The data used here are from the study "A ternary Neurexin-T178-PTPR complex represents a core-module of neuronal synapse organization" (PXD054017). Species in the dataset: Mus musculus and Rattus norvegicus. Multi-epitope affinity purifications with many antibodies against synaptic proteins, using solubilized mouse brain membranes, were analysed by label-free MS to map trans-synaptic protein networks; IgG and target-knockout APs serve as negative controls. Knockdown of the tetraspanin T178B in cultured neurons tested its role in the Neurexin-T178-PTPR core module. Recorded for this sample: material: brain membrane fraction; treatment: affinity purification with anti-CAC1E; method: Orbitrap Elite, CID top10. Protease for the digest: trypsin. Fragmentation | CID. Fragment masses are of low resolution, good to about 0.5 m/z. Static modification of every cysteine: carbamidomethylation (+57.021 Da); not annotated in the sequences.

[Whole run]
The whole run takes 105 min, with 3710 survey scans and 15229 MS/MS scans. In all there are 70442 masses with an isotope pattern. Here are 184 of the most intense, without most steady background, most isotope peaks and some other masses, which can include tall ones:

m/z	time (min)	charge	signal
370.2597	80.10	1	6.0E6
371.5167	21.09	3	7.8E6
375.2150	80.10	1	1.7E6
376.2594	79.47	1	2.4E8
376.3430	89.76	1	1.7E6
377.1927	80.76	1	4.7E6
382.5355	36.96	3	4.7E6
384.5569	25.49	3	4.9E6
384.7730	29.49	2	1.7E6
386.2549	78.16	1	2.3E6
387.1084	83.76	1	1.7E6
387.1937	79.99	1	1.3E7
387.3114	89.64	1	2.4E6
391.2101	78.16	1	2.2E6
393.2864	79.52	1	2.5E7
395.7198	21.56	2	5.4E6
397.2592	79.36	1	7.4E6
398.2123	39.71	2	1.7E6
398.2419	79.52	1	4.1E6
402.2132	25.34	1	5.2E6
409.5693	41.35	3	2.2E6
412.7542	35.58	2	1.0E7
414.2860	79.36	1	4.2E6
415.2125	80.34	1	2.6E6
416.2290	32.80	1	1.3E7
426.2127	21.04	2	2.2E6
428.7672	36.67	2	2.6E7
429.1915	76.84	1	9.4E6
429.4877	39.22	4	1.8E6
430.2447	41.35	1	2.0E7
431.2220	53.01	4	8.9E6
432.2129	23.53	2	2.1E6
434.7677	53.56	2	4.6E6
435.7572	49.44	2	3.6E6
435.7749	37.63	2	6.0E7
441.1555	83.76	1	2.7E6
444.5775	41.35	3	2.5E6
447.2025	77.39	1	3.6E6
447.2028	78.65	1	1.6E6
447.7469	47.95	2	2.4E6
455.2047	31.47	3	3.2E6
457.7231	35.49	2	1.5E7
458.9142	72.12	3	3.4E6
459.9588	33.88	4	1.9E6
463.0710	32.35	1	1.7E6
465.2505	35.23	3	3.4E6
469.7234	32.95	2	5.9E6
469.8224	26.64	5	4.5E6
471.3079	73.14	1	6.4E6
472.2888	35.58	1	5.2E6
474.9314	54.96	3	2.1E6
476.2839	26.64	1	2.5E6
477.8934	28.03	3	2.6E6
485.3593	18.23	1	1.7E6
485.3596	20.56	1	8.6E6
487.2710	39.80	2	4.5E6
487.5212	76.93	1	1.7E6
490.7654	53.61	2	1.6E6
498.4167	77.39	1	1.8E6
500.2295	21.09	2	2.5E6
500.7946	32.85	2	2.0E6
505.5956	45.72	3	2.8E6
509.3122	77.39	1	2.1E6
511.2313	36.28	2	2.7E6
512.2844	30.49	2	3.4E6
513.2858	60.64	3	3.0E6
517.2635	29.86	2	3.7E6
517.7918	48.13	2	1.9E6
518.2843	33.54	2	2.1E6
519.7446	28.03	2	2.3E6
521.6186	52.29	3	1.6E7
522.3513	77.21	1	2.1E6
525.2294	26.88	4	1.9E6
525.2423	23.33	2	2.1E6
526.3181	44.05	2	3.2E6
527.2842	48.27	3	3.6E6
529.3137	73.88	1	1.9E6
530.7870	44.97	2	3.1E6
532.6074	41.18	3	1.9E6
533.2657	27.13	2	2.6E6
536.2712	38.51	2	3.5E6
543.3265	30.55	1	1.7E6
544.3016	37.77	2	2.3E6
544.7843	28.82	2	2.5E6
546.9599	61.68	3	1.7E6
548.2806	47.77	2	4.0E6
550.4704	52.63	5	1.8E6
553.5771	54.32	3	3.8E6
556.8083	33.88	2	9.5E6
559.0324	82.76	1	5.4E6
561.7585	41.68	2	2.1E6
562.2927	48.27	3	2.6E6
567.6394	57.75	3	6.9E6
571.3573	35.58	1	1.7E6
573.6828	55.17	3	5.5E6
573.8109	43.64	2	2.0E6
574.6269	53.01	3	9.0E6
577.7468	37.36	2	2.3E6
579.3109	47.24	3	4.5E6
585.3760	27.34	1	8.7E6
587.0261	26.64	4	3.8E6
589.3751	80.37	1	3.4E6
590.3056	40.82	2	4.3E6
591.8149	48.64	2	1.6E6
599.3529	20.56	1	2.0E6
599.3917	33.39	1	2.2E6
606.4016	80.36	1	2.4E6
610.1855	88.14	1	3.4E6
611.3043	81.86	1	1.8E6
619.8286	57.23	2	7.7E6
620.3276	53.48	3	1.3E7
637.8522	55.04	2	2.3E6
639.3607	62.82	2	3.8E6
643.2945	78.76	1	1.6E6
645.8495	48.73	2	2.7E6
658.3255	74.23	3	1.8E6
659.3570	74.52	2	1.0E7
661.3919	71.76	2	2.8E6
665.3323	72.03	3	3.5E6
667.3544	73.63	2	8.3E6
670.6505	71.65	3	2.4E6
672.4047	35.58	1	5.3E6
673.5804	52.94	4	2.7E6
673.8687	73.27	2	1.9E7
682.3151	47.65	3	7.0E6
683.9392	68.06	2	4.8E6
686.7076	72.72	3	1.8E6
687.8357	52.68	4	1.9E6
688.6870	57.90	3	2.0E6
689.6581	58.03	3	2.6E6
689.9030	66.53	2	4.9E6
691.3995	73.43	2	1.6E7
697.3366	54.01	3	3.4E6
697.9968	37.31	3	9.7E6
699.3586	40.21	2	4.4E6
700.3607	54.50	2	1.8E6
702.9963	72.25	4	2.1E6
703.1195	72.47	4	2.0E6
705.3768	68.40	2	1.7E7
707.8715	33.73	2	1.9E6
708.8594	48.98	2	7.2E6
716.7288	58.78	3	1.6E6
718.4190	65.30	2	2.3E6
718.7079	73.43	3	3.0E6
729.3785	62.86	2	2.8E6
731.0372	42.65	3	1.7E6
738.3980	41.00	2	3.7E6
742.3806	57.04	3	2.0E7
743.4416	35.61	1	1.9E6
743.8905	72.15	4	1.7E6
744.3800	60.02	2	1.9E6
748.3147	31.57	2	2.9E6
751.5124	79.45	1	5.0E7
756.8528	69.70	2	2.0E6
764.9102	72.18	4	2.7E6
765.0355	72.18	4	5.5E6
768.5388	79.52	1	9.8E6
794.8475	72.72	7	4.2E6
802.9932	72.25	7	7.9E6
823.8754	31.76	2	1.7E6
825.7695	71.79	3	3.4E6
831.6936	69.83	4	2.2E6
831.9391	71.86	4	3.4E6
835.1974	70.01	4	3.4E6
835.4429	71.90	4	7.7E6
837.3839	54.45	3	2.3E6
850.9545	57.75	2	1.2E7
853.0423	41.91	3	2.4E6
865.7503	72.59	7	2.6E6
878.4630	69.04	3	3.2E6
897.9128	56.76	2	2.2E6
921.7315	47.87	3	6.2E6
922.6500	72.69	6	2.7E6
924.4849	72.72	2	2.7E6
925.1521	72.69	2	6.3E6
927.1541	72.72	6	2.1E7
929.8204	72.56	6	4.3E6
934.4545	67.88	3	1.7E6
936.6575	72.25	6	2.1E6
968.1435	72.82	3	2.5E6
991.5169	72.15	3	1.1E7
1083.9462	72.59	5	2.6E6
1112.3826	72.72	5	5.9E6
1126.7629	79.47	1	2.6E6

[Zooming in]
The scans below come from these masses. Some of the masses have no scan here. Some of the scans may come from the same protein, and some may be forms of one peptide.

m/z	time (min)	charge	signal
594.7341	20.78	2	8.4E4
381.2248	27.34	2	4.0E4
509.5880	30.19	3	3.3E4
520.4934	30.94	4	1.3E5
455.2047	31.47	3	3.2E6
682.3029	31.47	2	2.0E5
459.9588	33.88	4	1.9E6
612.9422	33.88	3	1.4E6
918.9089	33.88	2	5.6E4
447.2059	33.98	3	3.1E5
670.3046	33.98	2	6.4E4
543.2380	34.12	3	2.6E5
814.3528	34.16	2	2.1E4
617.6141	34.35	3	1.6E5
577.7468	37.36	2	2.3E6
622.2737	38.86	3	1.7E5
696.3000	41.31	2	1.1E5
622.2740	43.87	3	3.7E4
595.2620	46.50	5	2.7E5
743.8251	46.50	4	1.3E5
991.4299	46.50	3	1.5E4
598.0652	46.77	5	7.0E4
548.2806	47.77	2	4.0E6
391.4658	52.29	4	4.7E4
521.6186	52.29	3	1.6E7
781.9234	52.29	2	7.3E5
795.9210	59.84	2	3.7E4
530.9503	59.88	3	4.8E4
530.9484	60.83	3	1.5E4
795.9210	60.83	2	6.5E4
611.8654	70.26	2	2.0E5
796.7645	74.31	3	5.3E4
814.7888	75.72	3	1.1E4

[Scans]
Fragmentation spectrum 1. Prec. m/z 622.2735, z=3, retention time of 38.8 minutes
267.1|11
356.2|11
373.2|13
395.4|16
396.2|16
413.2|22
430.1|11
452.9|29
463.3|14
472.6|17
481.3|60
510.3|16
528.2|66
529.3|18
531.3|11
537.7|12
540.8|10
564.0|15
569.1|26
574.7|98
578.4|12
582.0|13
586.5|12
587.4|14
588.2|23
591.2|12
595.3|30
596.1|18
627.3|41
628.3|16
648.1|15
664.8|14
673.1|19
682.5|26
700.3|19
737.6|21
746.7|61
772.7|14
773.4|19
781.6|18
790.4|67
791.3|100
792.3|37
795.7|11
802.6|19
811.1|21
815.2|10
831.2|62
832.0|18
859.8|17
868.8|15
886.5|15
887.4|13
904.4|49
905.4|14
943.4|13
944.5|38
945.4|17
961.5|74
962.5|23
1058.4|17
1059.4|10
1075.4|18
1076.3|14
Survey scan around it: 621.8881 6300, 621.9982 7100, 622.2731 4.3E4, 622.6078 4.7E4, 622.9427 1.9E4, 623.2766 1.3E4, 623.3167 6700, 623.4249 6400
Putative IDs: {"[Formyl]-DTEKECIGNYVDHEK": "80%", "DT[Formyl]EKECIGNYVDHEK": "10%"}
Too few site-determining ions to place the modification firmly.
Source protein: Voltage-dependent R-type calcium channel subunit alpha-1E (Cacna1e, Q61290, Mus musculus)
Fragment annotation (first sequence): 791.3 is b6 | 574.7 is y14 3+ | 961.5 is y8 | 790.4 is y6 | 528.2 is y4 | 746.7 is y12 2+ | 481.3 is y8 2+ or b8 2+ | 904.4 is y7 or b7 | 627.3 is y5 | 792.3 is b6 iso1 | 452.9 is y7 2+ or b7 2+ | 682.5 is y11 2+ | 962.5 is y8 iso1 | 413.2 is y3 | 811.1 is y13 2+ | 773.4 is y6-NH3 | 529.3 is y4 iso1 | 1075.4 is b9 | 859.8 is b14 2+ | 628.3 is y5 iso1 | 510.3 is y4-H2O | 1076.3 is b9 iso1 | 356.2 is b3-H2O | 795.7 is b13 2+

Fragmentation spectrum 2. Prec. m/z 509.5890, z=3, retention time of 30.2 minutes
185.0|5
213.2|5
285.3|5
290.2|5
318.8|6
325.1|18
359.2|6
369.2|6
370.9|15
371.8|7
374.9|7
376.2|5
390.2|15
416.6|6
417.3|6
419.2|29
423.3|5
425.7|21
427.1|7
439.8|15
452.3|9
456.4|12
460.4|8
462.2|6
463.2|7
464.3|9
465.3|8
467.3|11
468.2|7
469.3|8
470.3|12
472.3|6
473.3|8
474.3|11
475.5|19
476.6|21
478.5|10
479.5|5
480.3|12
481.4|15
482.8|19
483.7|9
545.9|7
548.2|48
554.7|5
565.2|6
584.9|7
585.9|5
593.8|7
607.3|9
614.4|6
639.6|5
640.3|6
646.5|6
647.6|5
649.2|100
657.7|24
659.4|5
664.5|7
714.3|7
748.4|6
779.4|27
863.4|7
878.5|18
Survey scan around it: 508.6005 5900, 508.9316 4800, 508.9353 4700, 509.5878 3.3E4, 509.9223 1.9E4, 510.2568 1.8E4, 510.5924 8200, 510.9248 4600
Putative IDs: {"VLQHSVDVTEEDR": "99%"}
Source protein: Voltage-dependent R-type calcium channel subunit alpha-1E (Cacna1e, Q61290, Mus musculus)
Fragment annotation: 649.2 is y5 | 548.2 is y4 | 419.2 is y3 | 779.4 is b7 | 657.7 is y11 2+ | 325.1 is y5 2+ | 878.5 is b8 | 481.4 is b9-H2O 2+ or y8 2+ | 390.2 is b7 2+ | 439.8 is b8 2+ | 478.5 is b4 | 863.4 is y7 | 374.9 is y6 2+ | 714.3 is y12 2+ | 593.8 is y10 2+ | 664.5 is b6 | 565.2 is b5 | 748.4 is y6 | 290.2 is y2 | 213.2 is b2

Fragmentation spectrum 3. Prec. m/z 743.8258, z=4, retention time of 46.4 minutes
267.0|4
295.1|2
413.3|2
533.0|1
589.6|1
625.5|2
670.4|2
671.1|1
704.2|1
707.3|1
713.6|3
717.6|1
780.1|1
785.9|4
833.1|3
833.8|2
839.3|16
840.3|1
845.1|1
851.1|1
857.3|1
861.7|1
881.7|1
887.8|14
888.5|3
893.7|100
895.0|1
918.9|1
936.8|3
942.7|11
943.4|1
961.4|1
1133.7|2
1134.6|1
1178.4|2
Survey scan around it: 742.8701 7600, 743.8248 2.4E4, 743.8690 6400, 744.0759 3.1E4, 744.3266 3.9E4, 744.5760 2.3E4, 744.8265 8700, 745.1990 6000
Putative IDs: {"FFYCTDSSKDTEKECIGNYVDHEK": "90%"}
Source protein: Voltage-dependent R-type calcium channel subunit alpha-1E (Cacna1e, Q61290, Mus musculus)
Fragment annotation: 893.7 is y22 3+ | 839.3 is y21 3+ | 887.8 is y22-H2O 3+ or y22-NH3 3+ | 942.7 is y23 3+ or b23 3+ | 785.9 is y20 3+ | 267.0 is a2 | 833.1 is y21-H2O 3+ | 713.6 is y18 3+ | 1178.4 is y20 2+

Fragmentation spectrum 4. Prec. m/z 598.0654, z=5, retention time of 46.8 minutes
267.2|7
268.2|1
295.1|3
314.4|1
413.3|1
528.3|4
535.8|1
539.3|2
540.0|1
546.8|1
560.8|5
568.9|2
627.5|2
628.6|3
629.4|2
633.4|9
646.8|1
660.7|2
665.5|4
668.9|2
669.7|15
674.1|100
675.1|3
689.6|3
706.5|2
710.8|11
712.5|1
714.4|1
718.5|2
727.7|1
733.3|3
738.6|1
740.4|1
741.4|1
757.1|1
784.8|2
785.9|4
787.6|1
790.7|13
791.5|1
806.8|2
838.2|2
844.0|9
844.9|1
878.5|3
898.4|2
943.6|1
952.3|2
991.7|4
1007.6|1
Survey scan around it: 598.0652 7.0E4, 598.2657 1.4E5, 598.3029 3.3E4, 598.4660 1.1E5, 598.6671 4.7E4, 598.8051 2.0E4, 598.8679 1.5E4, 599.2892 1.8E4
Putative IDs: none found

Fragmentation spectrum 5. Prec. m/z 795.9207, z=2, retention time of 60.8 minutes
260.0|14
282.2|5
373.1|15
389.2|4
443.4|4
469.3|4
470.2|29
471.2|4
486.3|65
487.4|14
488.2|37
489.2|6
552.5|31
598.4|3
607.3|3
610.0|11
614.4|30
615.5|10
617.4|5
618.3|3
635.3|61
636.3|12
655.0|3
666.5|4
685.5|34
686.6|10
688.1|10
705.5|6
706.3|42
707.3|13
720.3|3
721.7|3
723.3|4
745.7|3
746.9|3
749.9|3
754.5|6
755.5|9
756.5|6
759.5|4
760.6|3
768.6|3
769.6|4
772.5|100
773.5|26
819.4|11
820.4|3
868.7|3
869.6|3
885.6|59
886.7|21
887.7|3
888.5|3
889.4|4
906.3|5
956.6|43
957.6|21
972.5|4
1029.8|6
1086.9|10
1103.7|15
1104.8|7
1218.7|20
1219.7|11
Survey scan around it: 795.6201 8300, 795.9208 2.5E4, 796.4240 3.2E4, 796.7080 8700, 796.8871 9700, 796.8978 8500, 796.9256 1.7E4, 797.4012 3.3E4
Putative IDs: {"[Formyl]-ACIDFAISAKPLTR": "90%"}
Source protein: Voltage-dependent R-type calcium channel subunit alpha-1E (Cacna1e, Q61290, Mus musculus) (or a close relative)
Fragment annotation: 772.5 is y7 | 486.3 is y4 | 635.3 is b5 | 885.6 is y8 | 956.6 is y9 | 706.3 is b6 | 488.2 is b4 | 685.5 is y6 | 552.5 is y10 2+ | 614.4 is y5 | 470.2 is b4-H2O | 773.5 is y7 iso1 | 886.7 is y8 iso1 | 957.6 is y9 iso1 | 1218.7 is y11 | 1103.7 is y10 | 373.1 is b3 | 260.0 is b2 | 487.4 is y4 iso1 | 707.3 is b6 iso1 | 636.3 is b5 iso1 | 610.0 is y11 2+ | 819.4 is b7 | 1219.7 is y11 iso1 | 615.5 is y5 iso1 | 686.6 is y6 iso1 | 755.5 is y7-NH3 | 1104.8 is y10 iso1 | 489.2 is b4 iso1 | 754.5 is y7-H2O | 617.4 is b5-H2O | 906.3 is b8 | 666.5 is y12 2+ | 389.2 is y3 | 469.3 is y4-NH3 | 443.4 is y8 2+ | 820.4 is b7 iso1 | 888.5 is b8-H2O | 607.3 is a5 | 868.7 is y8-NH3

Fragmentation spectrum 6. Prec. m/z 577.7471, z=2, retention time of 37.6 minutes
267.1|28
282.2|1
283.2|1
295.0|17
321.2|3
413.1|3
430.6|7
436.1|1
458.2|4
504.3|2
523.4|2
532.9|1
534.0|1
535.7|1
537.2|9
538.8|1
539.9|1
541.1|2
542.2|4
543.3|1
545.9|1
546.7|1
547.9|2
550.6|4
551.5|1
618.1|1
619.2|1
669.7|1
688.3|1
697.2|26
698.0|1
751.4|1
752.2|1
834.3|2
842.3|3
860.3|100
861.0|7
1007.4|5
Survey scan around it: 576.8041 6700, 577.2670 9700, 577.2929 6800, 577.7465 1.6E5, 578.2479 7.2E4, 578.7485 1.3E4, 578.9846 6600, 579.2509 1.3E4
Putative IDs: {"FFYCTDSSK": "99%"}
Source protein: Voltage-dependent R-type calcium channel subunit alpha-1E (Cacna1e, Q61290, Mus musculus)
Fragment annotation: 860.3 is y7 | 267.1 is a2 | 697.2 is y6 | 295.0 is b2 | 537.2 is y5 | 430.6 is y7 2+ | 1007.4 is y8 | 458.2 is b3 | 842.3 is y7-H2O | 321.2 is y3 | 504.3 is y8 2+ | 834.3 is b6

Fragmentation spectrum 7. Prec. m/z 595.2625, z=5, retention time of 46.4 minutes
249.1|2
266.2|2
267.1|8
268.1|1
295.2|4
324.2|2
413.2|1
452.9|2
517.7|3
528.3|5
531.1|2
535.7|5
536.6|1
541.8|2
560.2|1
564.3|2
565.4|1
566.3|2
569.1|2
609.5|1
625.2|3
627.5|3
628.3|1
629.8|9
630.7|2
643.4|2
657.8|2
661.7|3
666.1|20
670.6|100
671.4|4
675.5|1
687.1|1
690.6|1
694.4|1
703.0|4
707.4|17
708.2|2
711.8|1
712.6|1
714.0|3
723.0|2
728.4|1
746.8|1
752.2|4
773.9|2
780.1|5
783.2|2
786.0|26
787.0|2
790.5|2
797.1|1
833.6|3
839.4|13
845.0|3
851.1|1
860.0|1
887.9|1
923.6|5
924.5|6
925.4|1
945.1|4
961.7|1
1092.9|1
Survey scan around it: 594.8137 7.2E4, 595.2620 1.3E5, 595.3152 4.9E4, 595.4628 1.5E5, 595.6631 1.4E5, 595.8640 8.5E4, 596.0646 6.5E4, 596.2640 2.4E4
Putative IDs: {"FFYCTDSSKDTEKECIGNYVDHEK": "99%"}
Source protein: Voltage-dependent R-type calcium channel subunit alpha-1E (Cacna1e, Q61290, Mus musculus)
Fragment annotation: 786.0 is y20 3+ | 839.4 is y21 3+ | 267.1 is a2 | 528.3 is y4 | 295.2 is b2 | 752.2 is y19 3+ | 627.5 is y5 | 628.3 is y5 iso1

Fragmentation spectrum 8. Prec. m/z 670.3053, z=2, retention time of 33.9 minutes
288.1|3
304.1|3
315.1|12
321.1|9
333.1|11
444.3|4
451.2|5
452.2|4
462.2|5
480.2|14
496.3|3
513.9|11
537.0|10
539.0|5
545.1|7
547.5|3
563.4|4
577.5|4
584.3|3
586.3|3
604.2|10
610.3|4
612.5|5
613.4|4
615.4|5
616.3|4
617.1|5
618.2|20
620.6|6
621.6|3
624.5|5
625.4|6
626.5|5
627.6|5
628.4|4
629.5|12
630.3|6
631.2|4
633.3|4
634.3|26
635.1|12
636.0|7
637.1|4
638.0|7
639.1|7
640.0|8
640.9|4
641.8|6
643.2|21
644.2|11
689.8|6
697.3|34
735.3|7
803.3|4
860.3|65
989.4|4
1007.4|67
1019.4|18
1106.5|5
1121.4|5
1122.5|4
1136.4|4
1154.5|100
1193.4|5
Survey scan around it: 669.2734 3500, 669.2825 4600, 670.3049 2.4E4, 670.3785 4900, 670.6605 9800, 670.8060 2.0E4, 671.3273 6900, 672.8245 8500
Compared with scan 6, this peptide measures about 185.12 Da heavier. Recurring here: scan 6's y3, y5, y6, y7 and y8. Moved by the same mass: that scan's b2 to 480.2 (b4 here), b3 to 643.2 (b5 here), b6 to 1019.4 (b8 here).
Putative IDs: {"GKFFYCTDSSK": "99%"}
Source protein: Voltage-dependent R-type calcium channel subunit alpha-1E (Cacna1e, Q61290, Mus musculus)
Fragment annotation: 1154.5 is y9 | 1007.4 is y8 | 860.3 is y7 | 697.3 is y6 | 643.2 is b5 | 1019.4 is b8 | 480.2 is b4 | 315.1 is b3-H2O | 333.1 is b3 | 644.2 is b5 iso1 | 537.0 is y5 | 321.1 is y3 | 641.8 is y10 2+ | 1106.5 is b9 | 462.2 is b4-H2O | 1193.4 is b10 | 1136.4 is y9-H2O | 803.3 is b6 | 989.4 is y8-H2O | 304.1 is y3-NH3

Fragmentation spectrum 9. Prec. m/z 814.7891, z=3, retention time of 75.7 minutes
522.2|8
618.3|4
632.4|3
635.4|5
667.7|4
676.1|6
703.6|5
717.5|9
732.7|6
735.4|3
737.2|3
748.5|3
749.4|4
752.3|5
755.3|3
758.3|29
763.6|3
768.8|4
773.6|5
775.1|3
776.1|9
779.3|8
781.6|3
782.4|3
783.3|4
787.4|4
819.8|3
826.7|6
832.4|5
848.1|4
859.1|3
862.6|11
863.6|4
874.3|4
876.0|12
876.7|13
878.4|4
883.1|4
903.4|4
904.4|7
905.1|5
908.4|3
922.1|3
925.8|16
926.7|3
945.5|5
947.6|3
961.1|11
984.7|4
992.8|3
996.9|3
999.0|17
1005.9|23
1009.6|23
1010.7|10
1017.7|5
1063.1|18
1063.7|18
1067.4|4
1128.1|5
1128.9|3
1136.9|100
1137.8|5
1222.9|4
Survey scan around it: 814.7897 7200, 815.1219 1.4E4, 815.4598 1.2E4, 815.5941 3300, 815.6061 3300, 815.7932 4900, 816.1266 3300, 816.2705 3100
Putative IDs: {"AVFDCVVTSLKNVFNILIVYK": "99%"}
Source protein: Voltage-dependent R-type calcium channel subunit alpha-1E (Cacna1e, Q61290, Mus musculus)
Fragment annotation: 1136.9 is y19 2+ | 758.3 is y19 3+ | 1009.6 is y8 | 1005.9 is y17 2+ | 1063.1 is y18 2+ | 925.8 is y16 2+ | 876.0 is y15 2+ | 862.6 is y7 | 961.1 is b17 2+ | 1010.7 is y8 iso1 | 717.5 is b13 2+ | 776.1 is y13 2+ | 522.2 is y4 | 635.4 is y5 | 863.6 is y7 iso1 | 1222.9 is y10 | 748.5 is y6

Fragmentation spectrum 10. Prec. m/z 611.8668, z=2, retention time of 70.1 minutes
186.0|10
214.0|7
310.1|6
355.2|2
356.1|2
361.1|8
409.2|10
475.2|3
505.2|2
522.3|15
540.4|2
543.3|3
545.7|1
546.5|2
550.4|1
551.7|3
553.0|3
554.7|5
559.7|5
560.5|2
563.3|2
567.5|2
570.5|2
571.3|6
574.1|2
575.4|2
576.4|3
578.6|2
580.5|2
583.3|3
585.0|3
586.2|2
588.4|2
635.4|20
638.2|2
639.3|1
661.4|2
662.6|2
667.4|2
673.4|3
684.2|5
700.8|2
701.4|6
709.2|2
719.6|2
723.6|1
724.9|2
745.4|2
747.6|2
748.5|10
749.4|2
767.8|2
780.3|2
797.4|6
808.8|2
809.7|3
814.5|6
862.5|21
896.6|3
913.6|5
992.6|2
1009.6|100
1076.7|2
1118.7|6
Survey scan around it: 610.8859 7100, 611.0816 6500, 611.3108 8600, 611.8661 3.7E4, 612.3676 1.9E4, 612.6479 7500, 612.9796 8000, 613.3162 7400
Compared with scan 9, the neutral mass is about 1219.63 Da lighter. Recurring here: that scan's y4, y5, y6, y7 and y8.
Putative IDs: {"NVFNILIVYK": "99%"}
Source protein: Voltage-dependent R-type calcium channel subunit alpha-1E (Cacna1e, Q61290, Mus musculus)
Fragment annotation: 1009.6 is y8 | 862.5 is y7 | 635.4 is y5 | 522.3 is y4 | 409.2 is y3 | 186.0 is a2 | 748.5 is y6 | 361.1 is b3 | 214.0 is b2 | 571.3 is b5-NH3 | 814.5 is b7 | 701.4 is b6 | 797.4 is b7-NH3 | 310.1 is y2 | 913.6 is b8 | 896.6 is b8-NH3 | 475.2 is b4 | 673.4 is a6 | 992.6 is y8-NH3 | 1076.7 is b9 | 588.4 is b5 | 749.4 is y6 iso1

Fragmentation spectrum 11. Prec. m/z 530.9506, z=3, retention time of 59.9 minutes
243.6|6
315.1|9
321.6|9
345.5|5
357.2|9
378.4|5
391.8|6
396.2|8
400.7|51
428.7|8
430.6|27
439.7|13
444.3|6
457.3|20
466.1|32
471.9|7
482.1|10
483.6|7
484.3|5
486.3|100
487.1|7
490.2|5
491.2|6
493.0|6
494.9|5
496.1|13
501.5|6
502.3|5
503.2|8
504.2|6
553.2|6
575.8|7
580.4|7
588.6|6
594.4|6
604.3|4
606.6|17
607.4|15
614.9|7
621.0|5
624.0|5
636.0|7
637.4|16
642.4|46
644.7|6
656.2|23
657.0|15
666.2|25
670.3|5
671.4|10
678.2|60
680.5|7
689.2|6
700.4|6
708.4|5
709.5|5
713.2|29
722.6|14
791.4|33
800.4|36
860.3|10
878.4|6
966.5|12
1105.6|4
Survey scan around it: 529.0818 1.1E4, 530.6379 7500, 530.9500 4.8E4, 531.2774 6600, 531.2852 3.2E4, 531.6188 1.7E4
Putative IDs: {"ACIDFAISAK[Formyl]PLTR": "90%"}
Source protein: Voltage-dependent R-type calcium channel subunit alpha-1E (Cacna1e, Q61290, Mus musculus) (or a close relative)
Fragment annotation: 486.3 is y4 | 678.2 is b6 | 400.7 is y7 2+ | 642.4 is y5 | 800.4 is y7 | 791.4 is b7 | 466.1 is b9-H2O 2+ | 430.6 is b8-H2O 2+ | 457.3 is y8 2+ | 439.7 is b8 2+ | 671.4 is y12-H2O 2+ | 860.3 is b8-H2O | 357.2 is y6 2+ | 321.6 is y5 2+ | 396.2 is b7 2+ | 680.5 is y12 2+ | 487.1 is y4 iso1 | 493.0 is y9 2+ | 878.4 is b8 | 553.2 is b10 2+ | 624.0 is y11 2+ | 1105.6 is b10

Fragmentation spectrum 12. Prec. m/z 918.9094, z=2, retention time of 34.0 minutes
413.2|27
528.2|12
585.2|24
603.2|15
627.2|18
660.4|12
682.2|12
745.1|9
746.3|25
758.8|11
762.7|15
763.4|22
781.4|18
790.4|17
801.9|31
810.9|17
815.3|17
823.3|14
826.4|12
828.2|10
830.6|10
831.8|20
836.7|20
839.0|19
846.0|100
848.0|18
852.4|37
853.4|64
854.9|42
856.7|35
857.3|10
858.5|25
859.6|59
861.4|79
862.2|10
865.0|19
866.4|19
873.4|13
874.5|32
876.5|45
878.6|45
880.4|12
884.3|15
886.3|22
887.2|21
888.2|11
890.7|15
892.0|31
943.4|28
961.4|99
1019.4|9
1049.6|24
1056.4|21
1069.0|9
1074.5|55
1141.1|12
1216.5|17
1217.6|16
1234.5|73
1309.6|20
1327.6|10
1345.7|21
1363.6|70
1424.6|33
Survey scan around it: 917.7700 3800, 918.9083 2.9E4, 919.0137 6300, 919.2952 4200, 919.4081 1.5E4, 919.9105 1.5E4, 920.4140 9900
Putative IDs: {"DTEKECIGNYVDHEK": "99%"}
Source protein: Voltage-dependent R-type calcium channel subunit alpha-1E (Cacna1e, Q61290, Mus musculus)
Fragment annotation: 846.0 is b14 2+ | 961.4 is y8 | 861.4 is y14 2+ | 1234.5 is y10 | 1363.6 is y11 | 1074.5 is y9 | 876.5 is b7 | 1424.6 is b12 | 943.4 is y8-H2O | 413.2 is y3 | 746.3 is b6-NH3 or y12 2+ | 585.2 is b5-H2O | 1309.6 is b11 | 627.2 is y5 | 781.4 is b13 2+ | 1216.5 is y10-H2O | 790.4 is y6 | 810.9 is y13 2+ | 1217.6 is y10-H2O iso1 | 603.2 is b5 | 528.2 is y4 | 1019.4 is a9

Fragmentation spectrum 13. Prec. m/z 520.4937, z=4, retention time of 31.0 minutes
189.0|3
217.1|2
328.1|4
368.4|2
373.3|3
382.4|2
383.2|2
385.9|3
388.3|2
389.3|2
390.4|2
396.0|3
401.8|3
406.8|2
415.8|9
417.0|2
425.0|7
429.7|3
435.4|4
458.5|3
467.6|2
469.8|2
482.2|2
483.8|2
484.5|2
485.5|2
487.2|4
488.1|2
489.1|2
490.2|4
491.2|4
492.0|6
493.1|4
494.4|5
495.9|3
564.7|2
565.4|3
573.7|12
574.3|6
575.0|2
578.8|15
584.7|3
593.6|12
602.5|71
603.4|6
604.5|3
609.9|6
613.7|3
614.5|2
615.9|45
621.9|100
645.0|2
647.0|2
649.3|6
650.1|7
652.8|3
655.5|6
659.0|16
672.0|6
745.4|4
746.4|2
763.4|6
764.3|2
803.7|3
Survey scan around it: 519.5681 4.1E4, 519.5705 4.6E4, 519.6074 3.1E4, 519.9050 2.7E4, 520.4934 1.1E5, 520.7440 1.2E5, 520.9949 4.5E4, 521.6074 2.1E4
Putative IDs: {"DTEKECIGNYVDHEKNK": "99%"}
Source protein: Voltage-dependent R-type calcium channel subunit alpha-1E (Cacna1e, Q61290, Mus musculus)
Fragment annotation: 621.9 is y15 3+ | 602.5 is y10 2+ | 615.9 is y15-H2O 3+ | 659.0 is y11 2+ | 578.8 is y14 3+ | 593.6 is y10-H2O 2+ | 573.7 is y9 2+ | 763.4 is b6 | 217.1 is b2 | 764.3 is b6 iso1

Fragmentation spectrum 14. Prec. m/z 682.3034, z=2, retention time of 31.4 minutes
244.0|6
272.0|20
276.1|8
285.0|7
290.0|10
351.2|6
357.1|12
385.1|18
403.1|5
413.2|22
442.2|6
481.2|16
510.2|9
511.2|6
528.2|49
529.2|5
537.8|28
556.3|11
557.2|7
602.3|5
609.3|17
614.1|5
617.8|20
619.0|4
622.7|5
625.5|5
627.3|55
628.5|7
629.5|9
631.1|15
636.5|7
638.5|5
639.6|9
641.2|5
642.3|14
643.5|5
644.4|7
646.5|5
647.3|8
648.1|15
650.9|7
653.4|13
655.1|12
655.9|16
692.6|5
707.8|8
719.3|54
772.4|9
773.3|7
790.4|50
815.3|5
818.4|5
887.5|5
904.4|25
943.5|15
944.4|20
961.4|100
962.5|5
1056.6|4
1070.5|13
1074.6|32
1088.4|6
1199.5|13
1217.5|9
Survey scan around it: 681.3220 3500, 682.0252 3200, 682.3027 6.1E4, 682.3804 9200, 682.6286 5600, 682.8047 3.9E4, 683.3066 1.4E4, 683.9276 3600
Relative to scan 12, the neutral mass is about 473.21 Da lighter. The peaks in common include that scan's y3, y4, y5, y6, y8 and y9. Moved by the same mass: that scan's b7 to 403.1 (b3 here).
Putative IDs: {"ECIGNYVDHEK": "99%"}
Source protein: Voltage-dependent R-type calcium channel subunit alpha-1E (Cacna1e, Q61290, Mus musculus)
Fragment annotation: 961.4 is y8 | 627.3 is y5 | 719.3 is b6-H2O | 790.4 is y6 | 528.2 is y4 | 1074.6 is y9 | 537.8 is y9 2+ | 904.4 is y7 | 413.2 is y3 | 944.4 is y8-NH3 | 272.0 is b2-H2O | 617.8 is y10 2+ | 385.1 is b3-H2O | 609.3 is y5-H2O or b10 2+ | 481.2 is y8 2+ | 943.5 is y8-H2O | 1070.5 is b9-H2O | 1199.5 is b10-H2O | 556.3 is b5-H2O | 290.0 is b2 | 1217.5 is b10 | 510.2 is y4-H2O | 772.4 is y6-H2O | 276.1 is y2 | 628.5 is y5 iso1 | 442.2 is b4-H2O | 1088.4 is b9 | 887.5 is y7-NH3 | 403.1 is b3 | 818.4 is b7-H2O | 962.5 is y8 iso1 | 529.2 is y4 iso1 | 1056.6 is y9-H2O

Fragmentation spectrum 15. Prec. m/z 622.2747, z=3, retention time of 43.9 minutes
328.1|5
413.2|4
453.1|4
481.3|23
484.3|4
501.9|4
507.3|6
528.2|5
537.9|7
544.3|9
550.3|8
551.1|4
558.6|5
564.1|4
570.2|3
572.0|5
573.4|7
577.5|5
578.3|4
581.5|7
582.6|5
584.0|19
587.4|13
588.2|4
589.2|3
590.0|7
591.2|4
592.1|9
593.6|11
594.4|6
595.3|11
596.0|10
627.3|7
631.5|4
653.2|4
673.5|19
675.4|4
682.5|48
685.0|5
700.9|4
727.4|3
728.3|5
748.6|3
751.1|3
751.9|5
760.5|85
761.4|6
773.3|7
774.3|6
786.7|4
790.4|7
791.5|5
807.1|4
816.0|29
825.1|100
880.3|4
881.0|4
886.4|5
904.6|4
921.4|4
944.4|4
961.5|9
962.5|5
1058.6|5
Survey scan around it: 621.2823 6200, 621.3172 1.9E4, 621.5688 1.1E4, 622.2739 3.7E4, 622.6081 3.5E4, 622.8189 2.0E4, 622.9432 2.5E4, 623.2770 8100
Against scan 12, the neutral mass is about 28.00 Da heavier. Recurring here: that scan's y3, y4, y5 and y6. Moved by the same mass, divided by the ion's charge: that scan's y13 2+ to 825.1.
Putative IDs: {"DTEK[Formyl]ECIGNYVDHEK": "90%"}
Source protein: Voltage-dependent R-type calcium channel subunit alpha-1E (Cacna1e, Q61290, Mus musculus)
Fragment annotation: 825.1 is y13 2+ | 760.5 is y12 2+ | 682.5 is y11 2+ | 816.0 is y13-H2O 2+ | 481.3 is b8 2+ or y8 2+ | 584.0 is y14 3+ | 673.5 is y11-H2O 2+ | 961.5 is y8 or b8 | 627.3 is y5 | 790.4 is y6 | 528.2 is y4 | 413.2 is y3

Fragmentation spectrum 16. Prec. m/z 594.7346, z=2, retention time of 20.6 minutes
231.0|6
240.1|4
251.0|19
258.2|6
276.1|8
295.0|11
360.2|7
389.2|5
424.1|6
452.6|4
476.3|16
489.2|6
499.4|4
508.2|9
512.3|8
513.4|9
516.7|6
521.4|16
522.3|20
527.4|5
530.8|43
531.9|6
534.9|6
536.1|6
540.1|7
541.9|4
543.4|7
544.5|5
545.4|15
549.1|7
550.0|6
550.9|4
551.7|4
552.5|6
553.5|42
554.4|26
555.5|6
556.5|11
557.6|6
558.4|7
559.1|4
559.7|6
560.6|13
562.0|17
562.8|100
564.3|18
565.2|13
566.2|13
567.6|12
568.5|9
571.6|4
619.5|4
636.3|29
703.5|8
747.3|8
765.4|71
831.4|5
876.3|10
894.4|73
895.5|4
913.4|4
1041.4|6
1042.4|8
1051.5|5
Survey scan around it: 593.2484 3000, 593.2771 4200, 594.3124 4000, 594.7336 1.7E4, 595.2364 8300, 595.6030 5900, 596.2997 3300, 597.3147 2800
Putative IDs: {"M[Oxidation]M[Oxidation]EECSLEK": "99%"}
Source protein: Voltage-dependent R-type calcium channel subunit alpha-1E (Cacna1e, Q61290, Mus musculus)
Fragment annotation: 894.4 is y7 | 765.4 is y6 | 636.3 is y5 | 521.4 is y8 2+ | 476.3 is y4 | 295.0 is b2 | 876.3 is y7-H2O | 747.3 is y6-H2O | 276.1 is y2 | 1042.4 is b8 | 258.2 is y2-H2O | 424.1 is b3 | 1041.4 is y8 | 389.2 is y3 | 913.4 is b7 | 895.5 is y7 iso1

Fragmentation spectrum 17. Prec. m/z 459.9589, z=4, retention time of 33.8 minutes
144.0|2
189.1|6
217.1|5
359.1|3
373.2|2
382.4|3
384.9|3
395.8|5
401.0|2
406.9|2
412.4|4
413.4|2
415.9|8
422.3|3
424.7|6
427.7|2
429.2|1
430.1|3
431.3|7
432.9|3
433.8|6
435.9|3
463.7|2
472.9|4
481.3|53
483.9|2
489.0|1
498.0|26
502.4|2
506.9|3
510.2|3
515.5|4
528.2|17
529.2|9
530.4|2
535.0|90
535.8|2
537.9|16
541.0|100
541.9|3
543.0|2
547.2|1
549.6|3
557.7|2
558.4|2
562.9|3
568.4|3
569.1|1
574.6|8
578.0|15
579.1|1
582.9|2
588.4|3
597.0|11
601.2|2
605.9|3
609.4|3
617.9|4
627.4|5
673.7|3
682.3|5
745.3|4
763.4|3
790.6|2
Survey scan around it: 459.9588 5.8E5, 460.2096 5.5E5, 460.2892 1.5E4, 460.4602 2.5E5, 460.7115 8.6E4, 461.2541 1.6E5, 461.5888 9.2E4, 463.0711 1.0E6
Against scan 15, the neutral mass is about 28.00 Da lighter. Recurring here: scan 15's y4, y5 and y11 2+. Shifted by that mass, divided by the ion's charge: scan 15's y14 3+ to 574.6.
Putative IDs: {"DTEKECIGNYVDHEK": "99%"}
Source protein: Voltage-dependent R-type calcium channel subunit alpha-1E (Cacna1e, Q61290, Mus musculus)
Fragment annotation: 541.0 is y13 3+ | 535.0 is y13-H2O 3+ | 481.3 is y8 2+ | 498.0 is y12 3+ | 528.2 is y4 | 537.9 is y9 2+ | 597.0 is b10-H2O 2+ | 574.6 is y14 3+ | 189.1 is a2 | 217.1 is b2 | 627.4 is y5 | 682.3 is y11 2+ | 745.3 is b6-H2O | 617.9 is y10 2+ | 605.9 is b10 2+ | 510.2 is y4-H2O | 763.4 is b6

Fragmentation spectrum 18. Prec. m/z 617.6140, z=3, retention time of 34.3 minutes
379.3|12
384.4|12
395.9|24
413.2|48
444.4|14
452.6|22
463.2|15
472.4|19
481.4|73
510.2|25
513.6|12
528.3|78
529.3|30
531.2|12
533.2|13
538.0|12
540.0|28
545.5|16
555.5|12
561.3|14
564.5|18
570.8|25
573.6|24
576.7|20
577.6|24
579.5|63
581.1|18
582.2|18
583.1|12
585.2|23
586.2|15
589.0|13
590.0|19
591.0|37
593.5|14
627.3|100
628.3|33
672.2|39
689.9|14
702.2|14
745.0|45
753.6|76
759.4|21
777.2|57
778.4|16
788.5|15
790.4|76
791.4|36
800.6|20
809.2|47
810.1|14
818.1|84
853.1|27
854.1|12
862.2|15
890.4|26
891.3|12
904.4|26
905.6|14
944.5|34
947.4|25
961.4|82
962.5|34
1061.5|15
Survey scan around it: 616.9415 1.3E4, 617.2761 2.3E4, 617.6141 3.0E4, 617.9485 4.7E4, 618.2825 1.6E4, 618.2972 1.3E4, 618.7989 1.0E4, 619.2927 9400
Putative IDs: {"DTEKE[Methyl]CIGNYVDHEK": "50%", "DTEK[Methyl]ECIGNYVDHEK": "30%", "DTE[Methyl]KECIGNYVDHEK": "10%"}
Too few site-determining ions to place the modification firmly.
Source protein: Voltage-dependent R-type calcium channel subunit alpha-1E (Cacna1e, Q61290, Mus musculus)
Fragment annotation (first sequence): 627.3 is y5 | 818.1 is y13 2+ | 961.4 is y8 | 528.3 is y4 | 753.6 is y12 2+ | 790.4 is y6 | 481.4 is y8 2+ | 579.5 is y14 3+ | 777.2 is b6 | 413.2 is y3 | 791.4 is y6 iso1 | 962.5 is y8 iso1 | 628.3 is y5 iso1 | 529.3 is y4 iso1 | 853.1 is b14 2+ | 890.4 is b7 | 904.4 is y7 | 947.4 is b8 | 510.2 is y4-H2O | 452.6 is y7 2+ | 778.4 is b6 iso1 | 1061.5 is b9 | 788.5 is b13 2+ | 905.6 is y7 iso1 | 538.0 is y9 2+ | 891.3 is b7 iso1 | 531.2 is b9 2+

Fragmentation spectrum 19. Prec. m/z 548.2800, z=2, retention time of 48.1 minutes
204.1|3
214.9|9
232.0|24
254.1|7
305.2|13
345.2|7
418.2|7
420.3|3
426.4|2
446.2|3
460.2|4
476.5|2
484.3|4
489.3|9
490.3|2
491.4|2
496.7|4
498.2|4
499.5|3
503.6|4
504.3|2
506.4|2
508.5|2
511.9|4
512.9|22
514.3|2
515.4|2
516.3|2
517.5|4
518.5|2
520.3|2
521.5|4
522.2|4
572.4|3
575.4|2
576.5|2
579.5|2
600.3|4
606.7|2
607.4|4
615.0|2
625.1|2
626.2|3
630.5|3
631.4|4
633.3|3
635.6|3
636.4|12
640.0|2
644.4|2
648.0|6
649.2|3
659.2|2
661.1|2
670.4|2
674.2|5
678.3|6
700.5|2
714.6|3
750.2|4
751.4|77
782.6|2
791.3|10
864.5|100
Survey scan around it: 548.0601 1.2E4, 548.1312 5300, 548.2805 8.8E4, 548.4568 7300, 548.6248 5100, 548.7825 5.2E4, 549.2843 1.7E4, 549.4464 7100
Relative to scan 11, the neutral mass is about 495.28 Da lighter. The peaks in common include scan 11's b6 and b7. Shifted by that mass: that scan's y7 to 305.2 (y3 here).
Putative IDs: {"ACIDFAISAK": "99%"}
Source protein: Voltage-dependent R-type calcium channel subunit alpha-1E (Cacna1e, Q61290, Mus musculus) (or a close relative)
Fragment annotation: 864.5 is y8 | 751.4 is y7 | 232.0 is b2 | 512.9 is y9 2+ | 305.2 is y3 | 636.4 is y6 | 791.3 is b7 | 489.3 is y5 | 345.2 is b3 | 418.2 is y4 | 678.3 is b6 | 460.2 is b4 | 607.4 is b5 | 204.1 is a2 | 490.3 is y5 iso1

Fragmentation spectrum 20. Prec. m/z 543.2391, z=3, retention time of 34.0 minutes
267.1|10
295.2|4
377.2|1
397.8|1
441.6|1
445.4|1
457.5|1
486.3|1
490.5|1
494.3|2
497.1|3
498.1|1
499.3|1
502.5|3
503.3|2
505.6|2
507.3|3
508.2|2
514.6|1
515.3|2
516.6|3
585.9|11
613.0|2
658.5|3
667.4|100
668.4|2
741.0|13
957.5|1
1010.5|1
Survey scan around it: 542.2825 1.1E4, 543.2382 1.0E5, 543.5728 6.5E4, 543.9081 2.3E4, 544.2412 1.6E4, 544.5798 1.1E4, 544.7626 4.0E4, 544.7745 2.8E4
Compared with scan 6, this peptide measures about 473.22 Da heavier. The peaks in common include scan 6's b2. Moved by the same mass, divided by the ion's charge: that scan's y7 2+ to 667.4 (y11 2+ here), y8 2+ to 741.0 (y12 2+ here).
Putative IDs: {"FFYCTDSSKDTEK": "99%"}
Source protein: Voltage-dependent R-type calcium channel subunit alpha-1E (Cacna1e, Q61290, Mus musculus)
Fragment annotation: 667.4 is y11 2+ | 741.0 is y12 2+ | 585.9 is y10 2+ | 267.1 is a2 | 295.2 is b2 | 658.5 is y11-H2O 2+ | 505.6 is y9 2+

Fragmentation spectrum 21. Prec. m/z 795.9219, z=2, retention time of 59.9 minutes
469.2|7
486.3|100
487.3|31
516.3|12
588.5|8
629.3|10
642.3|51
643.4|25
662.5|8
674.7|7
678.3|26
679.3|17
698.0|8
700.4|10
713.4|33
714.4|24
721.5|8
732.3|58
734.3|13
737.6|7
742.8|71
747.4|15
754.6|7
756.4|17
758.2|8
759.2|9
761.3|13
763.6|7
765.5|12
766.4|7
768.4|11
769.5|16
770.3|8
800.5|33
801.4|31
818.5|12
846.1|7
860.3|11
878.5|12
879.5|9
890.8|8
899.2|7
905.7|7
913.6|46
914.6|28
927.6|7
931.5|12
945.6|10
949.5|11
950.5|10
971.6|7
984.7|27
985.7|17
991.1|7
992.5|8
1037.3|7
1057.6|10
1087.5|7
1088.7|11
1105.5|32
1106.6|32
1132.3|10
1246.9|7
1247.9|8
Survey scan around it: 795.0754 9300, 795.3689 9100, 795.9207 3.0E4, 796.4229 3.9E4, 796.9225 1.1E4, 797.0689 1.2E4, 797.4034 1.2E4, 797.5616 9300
Same neutral mass as scan 11, at another charge and at about the same time. Shared peaks include scan 11's b6, b8, b10, y4, y5 and y7.
Putative IDs: {"ACIDFAISAK[Formyl]PLTR": "90%"}
Source protein: Voltage-dependent R-type calcium channel subunit alpha-1E (Cacna1e, Q61290, Mus musculus) (or a close relative)
Fragment annotation: 486.3 is y4 | 642.3 is y5 | 913.6 is y8 | 713.4 is y6 | 800.5 is y7 | 1105.5 is b10 | 487.3 is y4 iso1 | 914.6 is y8 iso1 | 984.7 is y9 | 678.3 is b6 | 643.4 is y5 iso1 | 985.7 is y9 iso1 | 878.5 is b8 | 931.5 is b9-H2O | 949.5 is b9 | 469.2 is y4-NH3 | 1087.5 is b10-H2O | 1246.9 is y11

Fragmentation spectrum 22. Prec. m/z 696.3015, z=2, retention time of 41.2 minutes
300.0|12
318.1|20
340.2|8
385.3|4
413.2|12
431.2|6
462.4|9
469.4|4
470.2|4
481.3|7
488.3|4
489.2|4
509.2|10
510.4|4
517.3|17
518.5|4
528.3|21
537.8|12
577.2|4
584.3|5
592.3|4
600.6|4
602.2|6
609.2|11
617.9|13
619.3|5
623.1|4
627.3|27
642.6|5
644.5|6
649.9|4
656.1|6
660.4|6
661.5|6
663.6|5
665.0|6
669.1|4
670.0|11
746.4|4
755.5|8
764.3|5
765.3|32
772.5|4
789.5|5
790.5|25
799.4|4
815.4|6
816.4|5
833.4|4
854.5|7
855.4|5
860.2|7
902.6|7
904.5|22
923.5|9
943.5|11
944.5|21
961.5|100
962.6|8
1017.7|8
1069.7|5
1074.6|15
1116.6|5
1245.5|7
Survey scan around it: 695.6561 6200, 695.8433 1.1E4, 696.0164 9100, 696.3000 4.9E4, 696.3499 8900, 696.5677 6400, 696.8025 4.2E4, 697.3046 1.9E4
Against scan 14, the neutral mass is about 28.00 Da heavier. Recurring here: scan 14's y5, y6, y7, y8, y8 2+, y9, y9 2+ and y10 2+. Moved by the same mass: that scan's b2 to 318.1, b3 to 431.2, b9 to 1116.6, b10 to 1245.5.
Putative IDs: {"[Formyl]-ECIGNYVDHEK": "90%"}
Source protein: Voltage-dependent R-type calcium channel subunit alpha-1E (Cacna1e, Q61290, Mus musculus)
Fragment annotation: 961.5 is y8 | 765.3 is b6 | 627.3 is y5 | 790.5 is y6 | 904.5 is y7 | 944.5 is y8-NH3 | 528.3 is y4 | 318.1 is b2 | 1074.6 is y9 | 617.9 is y10 2+ | 413.2 is y3 or b3-H2O | 300.0 is b2-H2O | 537.8 is y9 2+ | 943.5 is y8-H2O | 962.6 is y8 iso1 | 481.3 is y8 2+ | 1245.5 is b10 | 602.2 is b5 | 431.2 is b3 | 584.3 is b5-H2O | 1116.6 is b9 | 488.3 is b4

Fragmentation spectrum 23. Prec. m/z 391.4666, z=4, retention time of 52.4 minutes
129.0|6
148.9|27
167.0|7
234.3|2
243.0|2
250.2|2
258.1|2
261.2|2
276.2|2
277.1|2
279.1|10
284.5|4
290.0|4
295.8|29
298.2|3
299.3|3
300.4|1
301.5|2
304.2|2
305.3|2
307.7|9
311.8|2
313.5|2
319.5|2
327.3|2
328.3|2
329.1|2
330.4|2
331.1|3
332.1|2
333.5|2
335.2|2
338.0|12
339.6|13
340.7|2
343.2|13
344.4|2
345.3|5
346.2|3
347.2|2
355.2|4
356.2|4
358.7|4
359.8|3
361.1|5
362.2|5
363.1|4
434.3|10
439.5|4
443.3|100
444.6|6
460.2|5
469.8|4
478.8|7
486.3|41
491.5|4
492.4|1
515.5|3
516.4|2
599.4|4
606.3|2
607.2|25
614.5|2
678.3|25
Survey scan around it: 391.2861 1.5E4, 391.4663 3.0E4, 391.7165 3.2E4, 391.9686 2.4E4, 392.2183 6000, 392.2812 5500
Relative to scan 5, this peptide measures about 27.99 Da lighter. The peaks in common include that scan's y4, y5 and y8 2+. Shifted by that mass: scan 5's b3 to 345.3, b4 to 460.2, b5 to 607.2, b6 to 678.3.
Putative IDs: {"ACIDFAISAKPLTR": "99%"}
Source protein: Voltage-dependent R-type calcium channel subunit alpha-1E (Cacna1e, Q61290, Mus musculus) (or a close relative)
Fragment annotation: 443.3 is y8 2+ | 486.3 is y4 | 607.2 is b5 | 678.3 is b6 | 339.6 is b6 2+ | 343.2 is y6 2+ | 434.3 is y8-H2O 2+ | 307.7 is y5 2+ | 478.8 is y9 2+ | 345.3 is b3 | 460.2 is b4 | 614.5 is y5

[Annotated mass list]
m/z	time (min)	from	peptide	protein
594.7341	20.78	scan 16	M[Oxidation]M[Oxidation]EECSLEK	Cacna1e
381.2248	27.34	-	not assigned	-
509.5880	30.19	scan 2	VLQHSVDVTEEDR	Cacna1e
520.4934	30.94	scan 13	DTEKECIGNYVDHEKNK	Cacna1e
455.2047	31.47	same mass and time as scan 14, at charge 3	ECIGNYVDHEK	Cacna1e
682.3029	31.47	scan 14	ECIGNYVDHEK	Cacna1e
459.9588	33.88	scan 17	DTEKECIGNYVDHEK	Cacna1e
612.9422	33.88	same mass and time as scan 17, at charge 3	DTEKECIGNYVDHEK	Cacna1e
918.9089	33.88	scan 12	DTEKECIGNYVDHEK	Cacna1e
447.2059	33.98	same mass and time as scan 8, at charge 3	GKFFYCTDSSK	Cacna1e
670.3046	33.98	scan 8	GKFFYCTDSSK	Cacna1e
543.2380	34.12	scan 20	FFYCTDSSKDTEK	Cacna1e
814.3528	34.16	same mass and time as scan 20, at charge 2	FFYCTDSSKDTEK	Cacna1e
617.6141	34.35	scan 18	DTEKE[Methyl]CIGNYVDHEK (site uncertain)	Cacna1e
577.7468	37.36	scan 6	FFYCTDSSK	Cacna1e
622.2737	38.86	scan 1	[Formyl]-DTEKECIGNYVDHEK (site uncertain)	Cacna1e
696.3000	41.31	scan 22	[Formyl]-ECIGNYVDHEK	Cacna1e
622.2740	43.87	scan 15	DTEK[Formyl]ECIGNYVDHEK	Cacna1e
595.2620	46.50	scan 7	FFYCTDSSKDTEKECIGNYVDHEK	Cacna1e
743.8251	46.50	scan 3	FFYCTDSSKDTEKECIGNYVDHEK	Cacna1e
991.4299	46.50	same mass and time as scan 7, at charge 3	FFYCTDSSKDTEKECIGNYVDHEK	Cacna1e
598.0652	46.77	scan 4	not assigned	-
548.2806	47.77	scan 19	ACIDFAISAK	Cacna1e (or a close relative)
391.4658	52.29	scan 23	ACIDFAISAKPLTR	Cacna1e (or a close relative)
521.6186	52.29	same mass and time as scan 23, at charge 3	ACIDFAISAKPLTR	Cacna1e (or a close relative)
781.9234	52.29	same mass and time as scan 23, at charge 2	ACIDFAISAKPLTR	Cacna1e (or a close relative)
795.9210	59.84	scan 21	ACIDFAISAK[Formyl]PLTR	Cacna1e (or a close relative)
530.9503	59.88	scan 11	ACIDFAISAK[Formyl]PLTR	Cacna1e (or a close relative)
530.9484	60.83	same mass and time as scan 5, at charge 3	[Formyl]-ACIDFAISAKPLTR	Cacna1e (or a close relative)
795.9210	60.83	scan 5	[Formyl]-ACIDFAISAKPLTR	Cacna1e (or a close relative)
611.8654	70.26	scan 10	NVFNILIVYK	Cacna1e
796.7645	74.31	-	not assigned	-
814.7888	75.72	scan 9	AVFDCVVTSLKNVFNILIVYK	Cacna1e

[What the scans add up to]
- Scans 1, 2, 3, 5, 6, 7, 8, 9, 10, 11, 12, 13, 14, 15, 16, 17, 18, 19, 20, 21, 22 and 23: 13 peptides of Voltage-dependent R-type calcium channel subunit alpha-1E (Cacna1e, Q61290, Mus musculus). These scans cover residues 1280-1300, 1316-1343, 1380-1392, 1436-1444 and 1448-1461 of its 2272 residues. 2 of the peptides could also come from a close relative.